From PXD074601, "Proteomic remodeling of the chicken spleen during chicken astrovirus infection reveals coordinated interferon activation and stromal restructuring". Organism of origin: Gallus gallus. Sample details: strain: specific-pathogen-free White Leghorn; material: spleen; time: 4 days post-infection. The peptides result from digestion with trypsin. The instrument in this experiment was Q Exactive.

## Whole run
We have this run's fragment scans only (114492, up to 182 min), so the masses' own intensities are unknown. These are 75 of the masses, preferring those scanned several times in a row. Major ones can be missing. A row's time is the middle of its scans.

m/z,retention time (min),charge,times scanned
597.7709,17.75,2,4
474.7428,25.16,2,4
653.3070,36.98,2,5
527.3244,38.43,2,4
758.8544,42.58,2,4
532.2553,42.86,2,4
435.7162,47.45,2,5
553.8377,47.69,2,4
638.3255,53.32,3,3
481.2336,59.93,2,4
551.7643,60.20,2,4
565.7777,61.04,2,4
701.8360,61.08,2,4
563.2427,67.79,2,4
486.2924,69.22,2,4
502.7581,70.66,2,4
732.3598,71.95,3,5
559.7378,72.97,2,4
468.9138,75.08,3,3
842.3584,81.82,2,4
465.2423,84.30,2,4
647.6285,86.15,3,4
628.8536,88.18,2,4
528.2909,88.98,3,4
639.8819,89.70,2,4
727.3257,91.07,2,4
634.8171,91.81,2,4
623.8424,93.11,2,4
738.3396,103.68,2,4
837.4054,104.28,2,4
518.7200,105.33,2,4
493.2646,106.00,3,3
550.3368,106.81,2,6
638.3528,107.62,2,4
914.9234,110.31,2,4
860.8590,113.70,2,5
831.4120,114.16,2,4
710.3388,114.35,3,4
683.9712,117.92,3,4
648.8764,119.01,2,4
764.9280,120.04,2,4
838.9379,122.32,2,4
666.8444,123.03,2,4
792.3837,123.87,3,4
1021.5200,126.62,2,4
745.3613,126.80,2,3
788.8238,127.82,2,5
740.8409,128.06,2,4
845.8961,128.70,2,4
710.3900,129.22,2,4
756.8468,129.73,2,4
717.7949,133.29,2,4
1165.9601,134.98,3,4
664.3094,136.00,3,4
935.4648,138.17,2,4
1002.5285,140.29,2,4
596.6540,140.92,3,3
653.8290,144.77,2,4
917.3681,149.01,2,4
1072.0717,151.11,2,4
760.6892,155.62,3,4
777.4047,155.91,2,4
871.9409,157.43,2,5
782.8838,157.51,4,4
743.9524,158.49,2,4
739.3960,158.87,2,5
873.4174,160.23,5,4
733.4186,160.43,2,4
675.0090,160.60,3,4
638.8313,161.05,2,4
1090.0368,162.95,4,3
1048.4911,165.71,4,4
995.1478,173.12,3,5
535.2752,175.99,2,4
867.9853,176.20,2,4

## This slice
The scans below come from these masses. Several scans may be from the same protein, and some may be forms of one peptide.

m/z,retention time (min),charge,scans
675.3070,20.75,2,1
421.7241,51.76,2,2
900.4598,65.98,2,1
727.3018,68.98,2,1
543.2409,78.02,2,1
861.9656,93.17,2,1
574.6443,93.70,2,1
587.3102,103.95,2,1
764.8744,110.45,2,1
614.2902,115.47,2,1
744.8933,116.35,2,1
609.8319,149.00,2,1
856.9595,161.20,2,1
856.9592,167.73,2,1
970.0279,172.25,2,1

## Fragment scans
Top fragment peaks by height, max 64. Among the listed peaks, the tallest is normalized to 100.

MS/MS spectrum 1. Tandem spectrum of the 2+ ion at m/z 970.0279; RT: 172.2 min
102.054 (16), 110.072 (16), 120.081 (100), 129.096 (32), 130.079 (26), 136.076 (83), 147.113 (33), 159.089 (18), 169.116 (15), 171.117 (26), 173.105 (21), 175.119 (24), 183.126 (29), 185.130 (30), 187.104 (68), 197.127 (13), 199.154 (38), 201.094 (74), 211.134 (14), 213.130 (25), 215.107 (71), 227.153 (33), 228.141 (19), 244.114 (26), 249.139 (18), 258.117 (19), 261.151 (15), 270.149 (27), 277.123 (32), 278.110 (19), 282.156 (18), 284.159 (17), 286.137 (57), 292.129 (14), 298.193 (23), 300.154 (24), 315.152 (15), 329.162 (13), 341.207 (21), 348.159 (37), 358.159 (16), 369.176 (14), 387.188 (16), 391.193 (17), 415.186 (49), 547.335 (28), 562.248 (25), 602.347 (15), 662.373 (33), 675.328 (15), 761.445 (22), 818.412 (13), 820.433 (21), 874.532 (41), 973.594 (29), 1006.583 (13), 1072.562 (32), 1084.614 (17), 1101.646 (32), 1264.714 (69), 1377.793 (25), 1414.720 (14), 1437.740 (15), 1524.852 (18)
Best candidate: DVAEFLYQVLVDSTVLK (99%)
Protein: Signal recognition particle receptor subunit beta (RCJMB04_19k4, Q5ZJA5)
Labelled peaks:
102.054: immonium E
120.081: immonium F
136.076: immonium Y
147.113: y1
187.104: a2
286.137: b3
292.129: internal YQ
300.154: internal VAE
387.188: a4
415.186: b4
547.335: y5
562.248: b5
662.373: y6
675.328: b6
761.445: y7
874.532: y8
973.594: y9
1084.614: y10-NH3
1101.646: y10
1264.714: y11
1377.793: y12
1524.852: y13

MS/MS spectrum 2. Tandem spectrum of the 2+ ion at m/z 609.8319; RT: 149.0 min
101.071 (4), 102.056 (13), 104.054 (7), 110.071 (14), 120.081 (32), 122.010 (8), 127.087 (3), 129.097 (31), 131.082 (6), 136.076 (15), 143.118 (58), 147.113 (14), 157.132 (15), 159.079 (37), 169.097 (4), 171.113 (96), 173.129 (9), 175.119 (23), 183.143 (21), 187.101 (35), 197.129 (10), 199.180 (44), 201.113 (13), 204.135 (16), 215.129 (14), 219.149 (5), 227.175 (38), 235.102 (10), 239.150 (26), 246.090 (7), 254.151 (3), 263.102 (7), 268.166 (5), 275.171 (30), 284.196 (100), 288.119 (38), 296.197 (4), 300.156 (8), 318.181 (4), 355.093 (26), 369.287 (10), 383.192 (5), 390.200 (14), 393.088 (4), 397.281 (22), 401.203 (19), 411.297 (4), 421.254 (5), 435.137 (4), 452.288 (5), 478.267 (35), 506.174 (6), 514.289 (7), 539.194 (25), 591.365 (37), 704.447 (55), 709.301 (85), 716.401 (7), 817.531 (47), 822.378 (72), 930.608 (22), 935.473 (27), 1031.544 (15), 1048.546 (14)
Best candidate: AVLLLGLC(+45.99)DAGK (99%)
Protein: Signal recognition particle receptor subunit beta (RCJMB04_19k4, Q5ZJA5)
Labelled peaks:
143.118: a2
147.113: y1
171.113: b2
199.180: internal LL-CO
204.135: y2
227.175: internal LL
275.171: y3
284.196: b3
369.287: a4
390.200: y4
393.088: internal C(+45.99)DAG
397.281: b4
435.137: internal GLC(+45.99)D
539.194: y5
709.301: y7
822.378: y8
935.473: y9
1048.546: y10

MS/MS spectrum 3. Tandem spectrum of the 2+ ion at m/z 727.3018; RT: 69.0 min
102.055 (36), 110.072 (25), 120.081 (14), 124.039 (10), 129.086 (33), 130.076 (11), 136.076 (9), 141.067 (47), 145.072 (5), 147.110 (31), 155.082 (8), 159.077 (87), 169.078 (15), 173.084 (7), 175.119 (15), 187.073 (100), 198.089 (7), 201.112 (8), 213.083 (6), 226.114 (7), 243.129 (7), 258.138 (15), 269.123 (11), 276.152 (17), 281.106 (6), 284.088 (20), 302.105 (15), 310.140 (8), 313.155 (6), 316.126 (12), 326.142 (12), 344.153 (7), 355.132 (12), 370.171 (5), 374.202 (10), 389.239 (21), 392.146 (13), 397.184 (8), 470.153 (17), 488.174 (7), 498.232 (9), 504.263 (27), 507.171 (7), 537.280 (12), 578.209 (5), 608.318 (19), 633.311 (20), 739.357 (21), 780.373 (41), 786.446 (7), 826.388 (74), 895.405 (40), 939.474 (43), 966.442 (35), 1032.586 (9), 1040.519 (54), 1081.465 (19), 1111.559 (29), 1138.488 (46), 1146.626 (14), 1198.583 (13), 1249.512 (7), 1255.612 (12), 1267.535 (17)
Best candidate: GEEGDADFEDLEK (99%)
Protein: Signal recognition particle receptor subunit beta (RCJMB04_19k4, Q5ZJA5)
Labelled peaks:
102.055: immonium E
120.081: immonium F
147.110: y1
159.077: a2
187.073: b2
276.152: y2
389.239: y3
392.146: internal DFE
470.153: b5-H2O
504.263: y4
507.171: internal DFED
633.311: y5
780.373: y6
895.405: y7
966.442: y8
1081.465: y9
1138.488: y10
1249.512: y11-H2O
1267.535: y11
Another precursor seems to contribute: AGAGSATLSMAYAGAR, charge 2, m/z 727.86; its peaks: y1 175.119, y5 537.280, y6 608.318, y7 739.357, y8 826.388, y9 939.474, y10 1040.519, y11 1111.559, y12 1198.583, y13 1255.612

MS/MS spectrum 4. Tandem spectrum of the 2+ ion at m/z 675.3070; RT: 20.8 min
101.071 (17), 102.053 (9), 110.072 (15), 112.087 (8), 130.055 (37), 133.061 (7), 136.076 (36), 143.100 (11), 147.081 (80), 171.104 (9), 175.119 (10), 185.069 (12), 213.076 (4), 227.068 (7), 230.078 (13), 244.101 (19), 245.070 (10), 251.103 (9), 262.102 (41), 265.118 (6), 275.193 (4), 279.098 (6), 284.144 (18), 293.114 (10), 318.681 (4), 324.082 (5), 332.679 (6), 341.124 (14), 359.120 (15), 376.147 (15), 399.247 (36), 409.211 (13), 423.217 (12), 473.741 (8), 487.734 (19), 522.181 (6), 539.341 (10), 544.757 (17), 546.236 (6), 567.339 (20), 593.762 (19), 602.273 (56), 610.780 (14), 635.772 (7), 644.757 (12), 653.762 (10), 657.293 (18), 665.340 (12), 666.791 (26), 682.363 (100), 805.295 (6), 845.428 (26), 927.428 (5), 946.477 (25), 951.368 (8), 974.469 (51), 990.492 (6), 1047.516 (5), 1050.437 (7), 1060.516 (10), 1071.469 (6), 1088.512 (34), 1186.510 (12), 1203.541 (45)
Best candidate: RKNPADYENDQ (99%)
Protein: Cytochrome b-c1 complex subunit 8 (UQCRQ, A0A8V0YKZ1)
Labelled peaks:
101.071: immonium Q
112.087: immonium R-NH3
136.076: immonium Y
230.078: internal ND
251.103: internal DY-CO
262.102: y2
265.118: internal YE-CO
279.098: internal DY
293.114: internal YE
332.679: b6-H2O(2+)
359.120: y3-NH3
376.147: y3
399.247: b3
423.217: b7(2+)
487.734: b8(2+)
522.181: internal DYEN
539.341: a5
544.757: b9(2+)
567.339: b5
593.762: b10-NH3(2+)
602.273: b10(2+)
665.340: b6-NH3
666.791: precursor-NH3(2+)
682.363: b6
845.428: b7
946.477: a8
951.368: y8
974.469: b8
1060.516: a9
1088.512: b9
1186.510: b10-NH3
1203.541: b10

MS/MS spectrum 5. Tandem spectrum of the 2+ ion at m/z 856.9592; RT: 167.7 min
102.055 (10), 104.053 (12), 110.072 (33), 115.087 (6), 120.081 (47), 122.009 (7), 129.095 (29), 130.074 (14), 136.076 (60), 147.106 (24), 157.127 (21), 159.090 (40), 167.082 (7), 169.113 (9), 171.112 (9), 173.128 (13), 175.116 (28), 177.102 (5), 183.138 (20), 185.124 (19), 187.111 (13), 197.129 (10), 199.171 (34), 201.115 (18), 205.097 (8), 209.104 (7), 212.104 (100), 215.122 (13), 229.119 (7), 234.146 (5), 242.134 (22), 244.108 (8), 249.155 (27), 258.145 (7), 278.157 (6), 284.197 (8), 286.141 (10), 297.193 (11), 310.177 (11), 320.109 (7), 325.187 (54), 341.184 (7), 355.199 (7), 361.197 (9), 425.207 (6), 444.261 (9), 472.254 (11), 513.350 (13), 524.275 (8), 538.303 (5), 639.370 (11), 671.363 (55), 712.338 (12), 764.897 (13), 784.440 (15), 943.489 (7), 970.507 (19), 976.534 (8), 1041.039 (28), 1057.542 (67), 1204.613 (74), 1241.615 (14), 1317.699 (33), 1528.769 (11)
Best candidate: AIPNIFSDALPNVWR (99%)
Protein: Cytochrome b-c1 complex subunit 8 (UQCRQ, A0A8V0YKZ1)
Labelled peaks:
120.081: immonium F
159.090: immonium W
175.116: y1
325.187: internal IPN
361.197: y2
472.254: internal PNIF
671.363: y5
764.897: y13(2+)
784.440: y6
970.507: y8
1057.542: y9
1204.613: y10
1317.699: y11
1528.769: y13

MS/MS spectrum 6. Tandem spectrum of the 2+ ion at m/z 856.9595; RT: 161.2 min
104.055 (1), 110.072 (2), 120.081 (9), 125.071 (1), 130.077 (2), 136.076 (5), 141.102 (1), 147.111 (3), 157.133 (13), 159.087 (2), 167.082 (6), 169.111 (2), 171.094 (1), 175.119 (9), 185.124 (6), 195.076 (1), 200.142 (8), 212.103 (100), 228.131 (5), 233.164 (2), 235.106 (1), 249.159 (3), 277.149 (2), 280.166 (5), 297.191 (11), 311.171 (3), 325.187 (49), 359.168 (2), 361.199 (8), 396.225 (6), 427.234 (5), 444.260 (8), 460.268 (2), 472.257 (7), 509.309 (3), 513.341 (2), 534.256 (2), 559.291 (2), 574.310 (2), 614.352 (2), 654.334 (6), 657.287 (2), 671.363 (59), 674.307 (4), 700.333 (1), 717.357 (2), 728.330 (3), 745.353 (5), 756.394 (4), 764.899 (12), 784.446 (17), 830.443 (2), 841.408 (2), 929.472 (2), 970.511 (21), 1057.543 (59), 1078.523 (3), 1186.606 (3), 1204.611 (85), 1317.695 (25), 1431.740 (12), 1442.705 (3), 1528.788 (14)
The same precursor as scan 5, but 7 min earlier. Recurring here: that scan's y5, y6, y8, y9, y10, y11, y13 and y13(2+).
Best candidate: AIPNIFSDALPNVWR (99%)
Protein: Cytochrome b-c1 complex subunit 8 (UQCRQ, A0A8V0YKZ1)
Labelled peaks:
120.081: immonium F
157.133: a2
175.119: y1
212.103: internal PN
235.106: internal FS
311.171: internal PNV
325.187: internal IPN
361.199: y2
396.225: b4
460.268: y3
472.257: internal PNIF
509.309: b5
559.291: internal PNIFS
574.310: y4
654.334: y5-NH3
671.363: y5
764.899: y13(2+)
784.446: y6
841.408: b8-NH3
929.472: b9
970.511: y8
1057.543: y9
1186.606: y10-H2O
1204.611: y10
1317.695: y11
1431.740: y12
1528.788: y13

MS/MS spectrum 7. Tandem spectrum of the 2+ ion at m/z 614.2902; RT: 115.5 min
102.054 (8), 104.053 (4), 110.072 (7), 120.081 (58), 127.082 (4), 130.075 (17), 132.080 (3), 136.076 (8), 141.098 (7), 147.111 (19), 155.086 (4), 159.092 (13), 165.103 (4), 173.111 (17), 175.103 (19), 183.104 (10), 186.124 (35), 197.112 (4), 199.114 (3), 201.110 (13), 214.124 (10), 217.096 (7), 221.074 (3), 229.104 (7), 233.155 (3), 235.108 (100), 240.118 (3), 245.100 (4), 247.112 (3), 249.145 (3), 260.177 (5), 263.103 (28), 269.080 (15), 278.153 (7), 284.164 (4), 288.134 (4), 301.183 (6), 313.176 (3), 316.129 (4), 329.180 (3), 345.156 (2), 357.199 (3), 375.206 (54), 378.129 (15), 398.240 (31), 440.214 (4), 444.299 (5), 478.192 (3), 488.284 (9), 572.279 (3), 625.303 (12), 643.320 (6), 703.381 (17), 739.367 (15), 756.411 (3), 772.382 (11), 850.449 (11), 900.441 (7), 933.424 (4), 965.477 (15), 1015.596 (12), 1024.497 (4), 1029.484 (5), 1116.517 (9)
Best candidate: DFDFSQLPMK (99%)
Protein: Signal recognition particle receptor subunit beta (RCJMB04_19k4, Q5ZJA5)
Labelled peaks:
104.053: immonium M
120.081: immonium F
147.111: y1
235.108: a2
263.103: b2
278.153: y2
329.180: internal SQL
375.206: y3
378.129: b3
478.192: internal DFSQ
703.381: y6
850.449: y7
965.477: y8

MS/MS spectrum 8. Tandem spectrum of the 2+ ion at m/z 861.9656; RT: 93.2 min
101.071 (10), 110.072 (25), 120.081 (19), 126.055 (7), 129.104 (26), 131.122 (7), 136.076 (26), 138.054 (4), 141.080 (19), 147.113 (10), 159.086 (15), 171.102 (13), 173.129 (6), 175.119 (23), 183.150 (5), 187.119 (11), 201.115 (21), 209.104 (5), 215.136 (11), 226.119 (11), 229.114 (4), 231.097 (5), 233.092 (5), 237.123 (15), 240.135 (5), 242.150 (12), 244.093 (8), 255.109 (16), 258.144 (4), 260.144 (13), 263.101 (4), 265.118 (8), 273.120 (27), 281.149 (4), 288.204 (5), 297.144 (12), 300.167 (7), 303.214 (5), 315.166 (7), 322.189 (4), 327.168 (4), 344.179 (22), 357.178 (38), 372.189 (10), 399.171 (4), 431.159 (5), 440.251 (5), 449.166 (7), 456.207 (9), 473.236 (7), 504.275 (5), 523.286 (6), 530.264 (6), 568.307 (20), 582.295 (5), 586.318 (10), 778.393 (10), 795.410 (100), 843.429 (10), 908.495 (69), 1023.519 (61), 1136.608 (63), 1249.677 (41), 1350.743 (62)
Best candidate: GTNVTLIDLPGHESLR as its M+1 isotope (99%)
Protein: Signal recognition particle receptor subunit beta (RCJMB04_19k4, Q5ZJA5)
Labelled peaks:
110.072: immonium H
175.119: y1
255.109: b3-H2O
273.120: b3
288.204: y2
315.166: internal TNV
372.189: b4
456.207: b5-NH3
473.236: b5
504.275: y4
568.307: b6-H2O
586.318: b6
778.393: y7-NH3
795.410: y7
908.495: y8
1023.519: y9
1136.608: y10
1249.677: y11
1350.743: y12

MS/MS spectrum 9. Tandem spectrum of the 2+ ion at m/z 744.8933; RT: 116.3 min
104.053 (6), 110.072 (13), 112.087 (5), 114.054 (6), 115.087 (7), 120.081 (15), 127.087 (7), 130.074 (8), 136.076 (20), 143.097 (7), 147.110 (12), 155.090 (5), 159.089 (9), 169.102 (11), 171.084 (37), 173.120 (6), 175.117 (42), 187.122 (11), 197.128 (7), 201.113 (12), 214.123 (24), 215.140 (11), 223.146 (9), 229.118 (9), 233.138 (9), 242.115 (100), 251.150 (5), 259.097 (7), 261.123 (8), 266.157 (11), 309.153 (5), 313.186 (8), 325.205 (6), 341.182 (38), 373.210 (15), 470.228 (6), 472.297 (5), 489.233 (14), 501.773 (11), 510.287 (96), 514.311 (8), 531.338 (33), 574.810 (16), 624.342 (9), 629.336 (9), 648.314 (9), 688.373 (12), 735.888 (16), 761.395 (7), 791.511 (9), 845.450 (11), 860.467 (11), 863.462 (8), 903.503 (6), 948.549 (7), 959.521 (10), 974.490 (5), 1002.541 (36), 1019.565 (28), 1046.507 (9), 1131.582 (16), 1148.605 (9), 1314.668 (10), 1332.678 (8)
Best candidate: (+42.01)-AGAVEPYLDSLRR (99%)
Protein: Signal recognition particle receptor subunit beta (RCJMB04_19k4, Q5ZJA5)
Labelled peaks:
112.087: immonium R-NH3
114.054: b1
136.076: immonium Y
175.117: y1
214.123: a3
229.118: internal VE
242.115: b3
261.123: internal PY
313.186: a4
341.182: b4
470.228: b5
489.233: internal VEPY
501.773: y8-NH3(2+)
510.287: y8(2+)
514.311: y4-NH3
531.338: y4
574.810: y9(2+)
624.342: y10(2+)
629.336: y5-NH3
688.373: y12(2+)
735.888: precursor-H2O(2+)
1002.541: y8-NH3
1019.565: y8
1131.582: y9-NH3
1148.605: y9
1314.668: b12

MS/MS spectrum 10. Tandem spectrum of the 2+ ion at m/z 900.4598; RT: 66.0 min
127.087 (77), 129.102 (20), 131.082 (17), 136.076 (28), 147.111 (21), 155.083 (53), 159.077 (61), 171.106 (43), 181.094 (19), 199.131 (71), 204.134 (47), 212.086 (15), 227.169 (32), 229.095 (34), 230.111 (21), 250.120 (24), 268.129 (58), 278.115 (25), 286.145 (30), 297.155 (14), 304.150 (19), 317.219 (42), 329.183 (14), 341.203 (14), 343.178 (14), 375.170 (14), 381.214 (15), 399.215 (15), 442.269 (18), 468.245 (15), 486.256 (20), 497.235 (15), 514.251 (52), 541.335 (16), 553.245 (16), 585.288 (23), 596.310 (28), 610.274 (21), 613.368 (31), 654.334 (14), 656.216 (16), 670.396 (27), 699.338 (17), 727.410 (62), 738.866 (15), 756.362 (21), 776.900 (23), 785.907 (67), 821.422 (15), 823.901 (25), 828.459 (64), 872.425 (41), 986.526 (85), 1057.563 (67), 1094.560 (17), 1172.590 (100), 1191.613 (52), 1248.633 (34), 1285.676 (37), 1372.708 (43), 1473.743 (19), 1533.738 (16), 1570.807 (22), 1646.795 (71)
Best candidate: SAAPTSLDASATGGPAQLGK (99%)
Protein: Signal recognition particle receptor subunit beta (RCJMB04_19k4, Q5ZJA5)
Labelled peaks:
127.087: internal GP-CO
129.102: y1-H2O
131.082: a2
147.111: y1
155.083: internal GP
159.077: b2
204.134: y2
230.111: b3
297.155: internal PAQ
317.219: y3
497.235: b6-H2O
514.251: internal PTSLD
585.288: internal PTSLDA
613.368: y6
727.410: y8
776.900: y17-H2O(2+)
785.907: y17(2+)
821.422: y18(2+)
828.459: y9
986.526: y11
1057.563: y12
1172.590: y13
1285.676: y14
1372.708: y15
1473.743: y16
1570.807: y17

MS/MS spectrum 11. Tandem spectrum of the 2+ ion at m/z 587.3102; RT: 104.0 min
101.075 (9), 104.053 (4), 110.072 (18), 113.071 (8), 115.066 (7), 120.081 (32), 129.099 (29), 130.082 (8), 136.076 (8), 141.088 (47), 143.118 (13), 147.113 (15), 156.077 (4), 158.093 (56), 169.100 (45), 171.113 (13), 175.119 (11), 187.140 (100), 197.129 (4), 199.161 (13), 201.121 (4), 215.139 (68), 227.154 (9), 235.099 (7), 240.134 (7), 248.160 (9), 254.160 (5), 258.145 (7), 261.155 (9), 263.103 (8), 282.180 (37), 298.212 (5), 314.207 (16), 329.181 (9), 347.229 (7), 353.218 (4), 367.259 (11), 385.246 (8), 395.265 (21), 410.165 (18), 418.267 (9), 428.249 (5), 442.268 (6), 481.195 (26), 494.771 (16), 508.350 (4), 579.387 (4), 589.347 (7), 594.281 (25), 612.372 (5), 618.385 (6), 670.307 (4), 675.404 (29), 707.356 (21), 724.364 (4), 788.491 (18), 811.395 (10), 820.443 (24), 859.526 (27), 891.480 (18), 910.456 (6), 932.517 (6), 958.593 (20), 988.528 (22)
Best candidate: NAPALLIAC(+45.99)NK (99%)
Protein: Signal recognition particle receptor subunit beta (RCJMB04_19k4, Q5ZJA5)
Labelled peaks:
147.113: y1
158.093: a2
240.134: internal APA
261.155: y2
282.180: internal PAL
298.212: internal ALL
353.218: internal APAL
395.265: internal PALL
481.195: y4
494.771: y9(2+)
508.350: internal PALLI
579.387: internal PALLIA
594.281: y5
707.356: y6
820.443: y7
891.480: y8
988.528: y9
Another precursor seems to contribute: TLVALGSLAVTK, charge 2, m/z 586.87; its peaks: b2 215.139, y2 248.160, b3 314.207, y3 347.229, b4 385.246, y4 418.267, y6 618.385, y7 675.404, y8 788.491, y9 859.526, y10 958.593

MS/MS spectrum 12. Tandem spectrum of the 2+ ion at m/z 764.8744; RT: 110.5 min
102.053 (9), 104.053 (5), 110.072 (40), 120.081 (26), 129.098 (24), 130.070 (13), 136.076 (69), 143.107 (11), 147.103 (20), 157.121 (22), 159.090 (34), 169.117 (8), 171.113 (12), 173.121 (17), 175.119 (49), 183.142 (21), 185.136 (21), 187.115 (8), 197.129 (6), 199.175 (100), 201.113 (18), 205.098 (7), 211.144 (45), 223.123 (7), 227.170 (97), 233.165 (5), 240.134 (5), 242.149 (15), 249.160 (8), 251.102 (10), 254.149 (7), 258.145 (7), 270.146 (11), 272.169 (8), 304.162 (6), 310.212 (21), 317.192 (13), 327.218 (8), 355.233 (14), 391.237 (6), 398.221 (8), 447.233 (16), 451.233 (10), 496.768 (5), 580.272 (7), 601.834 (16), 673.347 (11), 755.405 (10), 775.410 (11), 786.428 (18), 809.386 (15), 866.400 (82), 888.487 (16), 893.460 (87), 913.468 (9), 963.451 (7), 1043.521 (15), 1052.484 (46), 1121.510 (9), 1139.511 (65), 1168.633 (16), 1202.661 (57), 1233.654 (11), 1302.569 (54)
Best candidate: LLYSWGTQEFER (99%)
Protein: Cytochrome b-c1 complex subunit 8 (UQCRQ, A0A8V0YKZ1)
Labelled peaks:
120.081: immonium F
136.076: immonium Y
159.090: immonium W
175.119: y1
304.162: y2
451.233: y3
580.272: y4
809.386: y6
866.400: y7
1052.484: y8
1121.510: y9-H2O
1139.511: y9
1302.569: y10

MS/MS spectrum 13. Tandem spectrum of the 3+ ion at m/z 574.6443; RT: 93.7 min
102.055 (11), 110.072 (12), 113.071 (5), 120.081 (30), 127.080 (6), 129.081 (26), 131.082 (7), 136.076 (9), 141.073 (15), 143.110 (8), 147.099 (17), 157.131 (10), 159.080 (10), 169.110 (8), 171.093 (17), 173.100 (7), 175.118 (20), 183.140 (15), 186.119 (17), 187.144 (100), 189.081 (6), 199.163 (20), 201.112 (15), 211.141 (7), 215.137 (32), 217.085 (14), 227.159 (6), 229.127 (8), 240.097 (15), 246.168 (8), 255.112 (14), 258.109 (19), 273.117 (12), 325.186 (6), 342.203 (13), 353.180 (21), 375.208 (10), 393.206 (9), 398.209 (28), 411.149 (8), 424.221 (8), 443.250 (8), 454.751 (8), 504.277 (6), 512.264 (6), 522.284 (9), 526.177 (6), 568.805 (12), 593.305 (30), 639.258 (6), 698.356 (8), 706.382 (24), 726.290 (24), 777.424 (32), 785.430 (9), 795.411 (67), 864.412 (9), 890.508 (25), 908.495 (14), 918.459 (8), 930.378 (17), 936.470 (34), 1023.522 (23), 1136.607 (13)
Best candidate: GTNVTLIDLPGHESLR (99%)
Protein: Signal recognition particle receptor subunit beta (RCJMB04_19k4, Q5ZJA5)
Labelled peaks:
102.055: immonium E
110.072: immonium H
131.082: a2
175.118: y1
255.112: b3-H2O
273.117: b3
342.203: internal LID
398.209: y7(2+)
443.250: internal TLID
454.751: y8(2+)
504.277: y4
512.264: y9(2+)
568.805: y10(2+)
698.356: y6
795.411: y7
908.495: y8
1023.522: y9
1136.607: y10
Another precursor seems to contribute: TDGFSLDSC(+45.99)R, charge 2, m/z 573.73; its peaks: y3 411.149, y4 526.177, y5 639.258, y6 726.290, y8 930.378

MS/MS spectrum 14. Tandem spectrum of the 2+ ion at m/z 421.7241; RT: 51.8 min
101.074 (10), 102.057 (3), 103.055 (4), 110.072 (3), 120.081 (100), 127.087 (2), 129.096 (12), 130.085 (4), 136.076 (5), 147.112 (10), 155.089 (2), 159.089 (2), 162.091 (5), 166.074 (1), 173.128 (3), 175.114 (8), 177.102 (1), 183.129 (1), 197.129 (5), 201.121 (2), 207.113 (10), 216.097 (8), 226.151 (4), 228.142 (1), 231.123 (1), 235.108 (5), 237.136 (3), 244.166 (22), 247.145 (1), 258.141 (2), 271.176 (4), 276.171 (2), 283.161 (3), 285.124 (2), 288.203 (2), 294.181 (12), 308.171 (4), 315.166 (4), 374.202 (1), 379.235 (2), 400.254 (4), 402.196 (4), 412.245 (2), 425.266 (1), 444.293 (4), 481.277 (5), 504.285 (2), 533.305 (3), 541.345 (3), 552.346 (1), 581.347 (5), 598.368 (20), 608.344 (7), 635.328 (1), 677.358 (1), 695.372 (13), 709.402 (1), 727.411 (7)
Best candidate: FSSQVFK (85%); another sequence or form (15%)
Protein: Cytochrome b-c1 complex subunit 8 (UQCRQ, A0A8V0YKZ1)
Labelled peaks:
120.081: immonium F
130.085: y1-NH3
147.112: y1
207.113: a2
216.097: internal SQ
235.108: b2
247.145: internal VF
276.171: y2-H2O
294.181: y2
315.166: internal SQV
402.196: internal SSQV
504.285: y4-NH3
608.344: y5
677.358: y6-H2O
695.372: y6

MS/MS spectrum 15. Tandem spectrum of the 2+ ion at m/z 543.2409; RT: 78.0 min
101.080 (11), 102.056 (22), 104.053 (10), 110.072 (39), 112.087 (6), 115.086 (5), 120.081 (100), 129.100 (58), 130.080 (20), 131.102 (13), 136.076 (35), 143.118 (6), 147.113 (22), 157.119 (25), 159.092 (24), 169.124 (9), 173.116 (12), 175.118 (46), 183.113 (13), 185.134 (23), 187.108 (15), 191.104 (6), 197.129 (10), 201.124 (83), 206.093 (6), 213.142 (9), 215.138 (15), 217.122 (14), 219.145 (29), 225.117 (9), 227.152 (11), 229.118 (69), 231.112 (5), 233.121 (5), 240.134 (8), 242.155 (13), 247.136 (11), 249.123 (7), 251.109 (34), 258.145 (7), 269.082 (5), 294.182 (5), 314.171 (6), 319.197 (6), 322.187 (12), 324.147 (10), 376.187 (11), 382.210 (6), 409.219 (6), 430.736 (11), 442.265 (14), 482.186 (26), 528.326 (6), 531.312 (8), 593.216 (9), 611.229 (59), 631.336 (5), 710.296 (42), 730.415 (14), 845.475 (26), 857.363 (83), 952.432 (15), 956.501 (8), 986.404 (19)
Best candidate: VEFVEC(+45.99)SAR (99%)
Protein: Signal recognition particle receptor subunit beta (RCJMB04_19k4, Q5ZJA5)
Labelled peaks:
102.056: immonium E
112.087: immonium R-NH3
120.081: immonium F
175.118: y1
201.124: a2
229.118: b2
376.187: b3
482.186: y4
593.216: y5-H2O
611.229: y5
710.296: y6
857.363: y7
986.404: y8

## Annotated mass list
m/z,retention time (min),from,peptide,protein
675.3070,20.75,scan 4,RKNPADYENDQ,UQCRQ
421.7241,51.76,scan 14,FSSQVFK,UQCRQ
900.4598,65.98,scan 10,SAAPTSLDASATGGPAQLGK,Signal recognition particle receptor subunit beta (Q5ZJA5)
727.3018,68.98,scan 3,GEEGDADFEDLEK,Signal recognition particle receptor subunit beta (Q5ZJA5)
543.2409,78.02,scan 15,VEFVEC(+45.99)SAR,Signal recognition particle receptor subunit beta (Q5ZJA5)
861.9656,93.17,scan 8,GTNVTLIDLPGHESLR as its M+1 isotope,Signal recognition particle receptor subunit beta (Q5ZJA5)
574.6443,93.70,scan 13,GTNVTLIDLPGHESLR,Signal recognition particle receptor subunit beta (Q5ZJA5)
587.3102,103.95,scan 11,NAPALLIAC(+45.99)NK,Signal recognition particle receptor subunit beta (Q5ZJA5)
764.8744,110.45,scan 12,LLYSWGTQEFER,UQCRQ
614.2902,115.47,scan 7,DFDFSQLPMK,Signal recognition particle receptor subunit beta (Q5ZJA5)
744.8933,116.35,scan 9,(+42.01)-AGAVEPYLDSLRR,Signal recognition particle receptor subunit beta (Q5ZJA5)
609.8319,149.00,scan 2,AVLLLGLC(+45.99)DAGK,Signal recognition particle receptor subunit beta (Q5ZJA5)
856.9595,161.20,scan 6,AIPNIFSDALPNVWR,UQCRQ
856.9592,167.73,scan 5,AIPNIFSDALPNVWR,UQCRQ
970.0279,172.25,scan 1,DVAEFLYQVLVDSTVLK,Signal recognition particle receptor subunit beta (Q5ZJA5)

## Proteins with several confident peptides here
- Scans 1, 2, 3, 7, 8, 9, 10, 11, 13 and 15: 9 peptides of Signal recognition particle receptor subunit beta (RCJMB04_19k4, Q5ZJA5). These scans cover residues 2-14, 52-63, 96-111, 140-167, 195-214, 218-236 and 240-252 of its 258 residues.
- Scans 4, 5, 6, 12 and 14: 4 peptides of Cytochrome b-c1 complex subunit 8 (UQCRQ, A0A8V0YKZ1). These scans cover residues 61-75, 77-83, 93-104 and 107-117 of its 117 residues.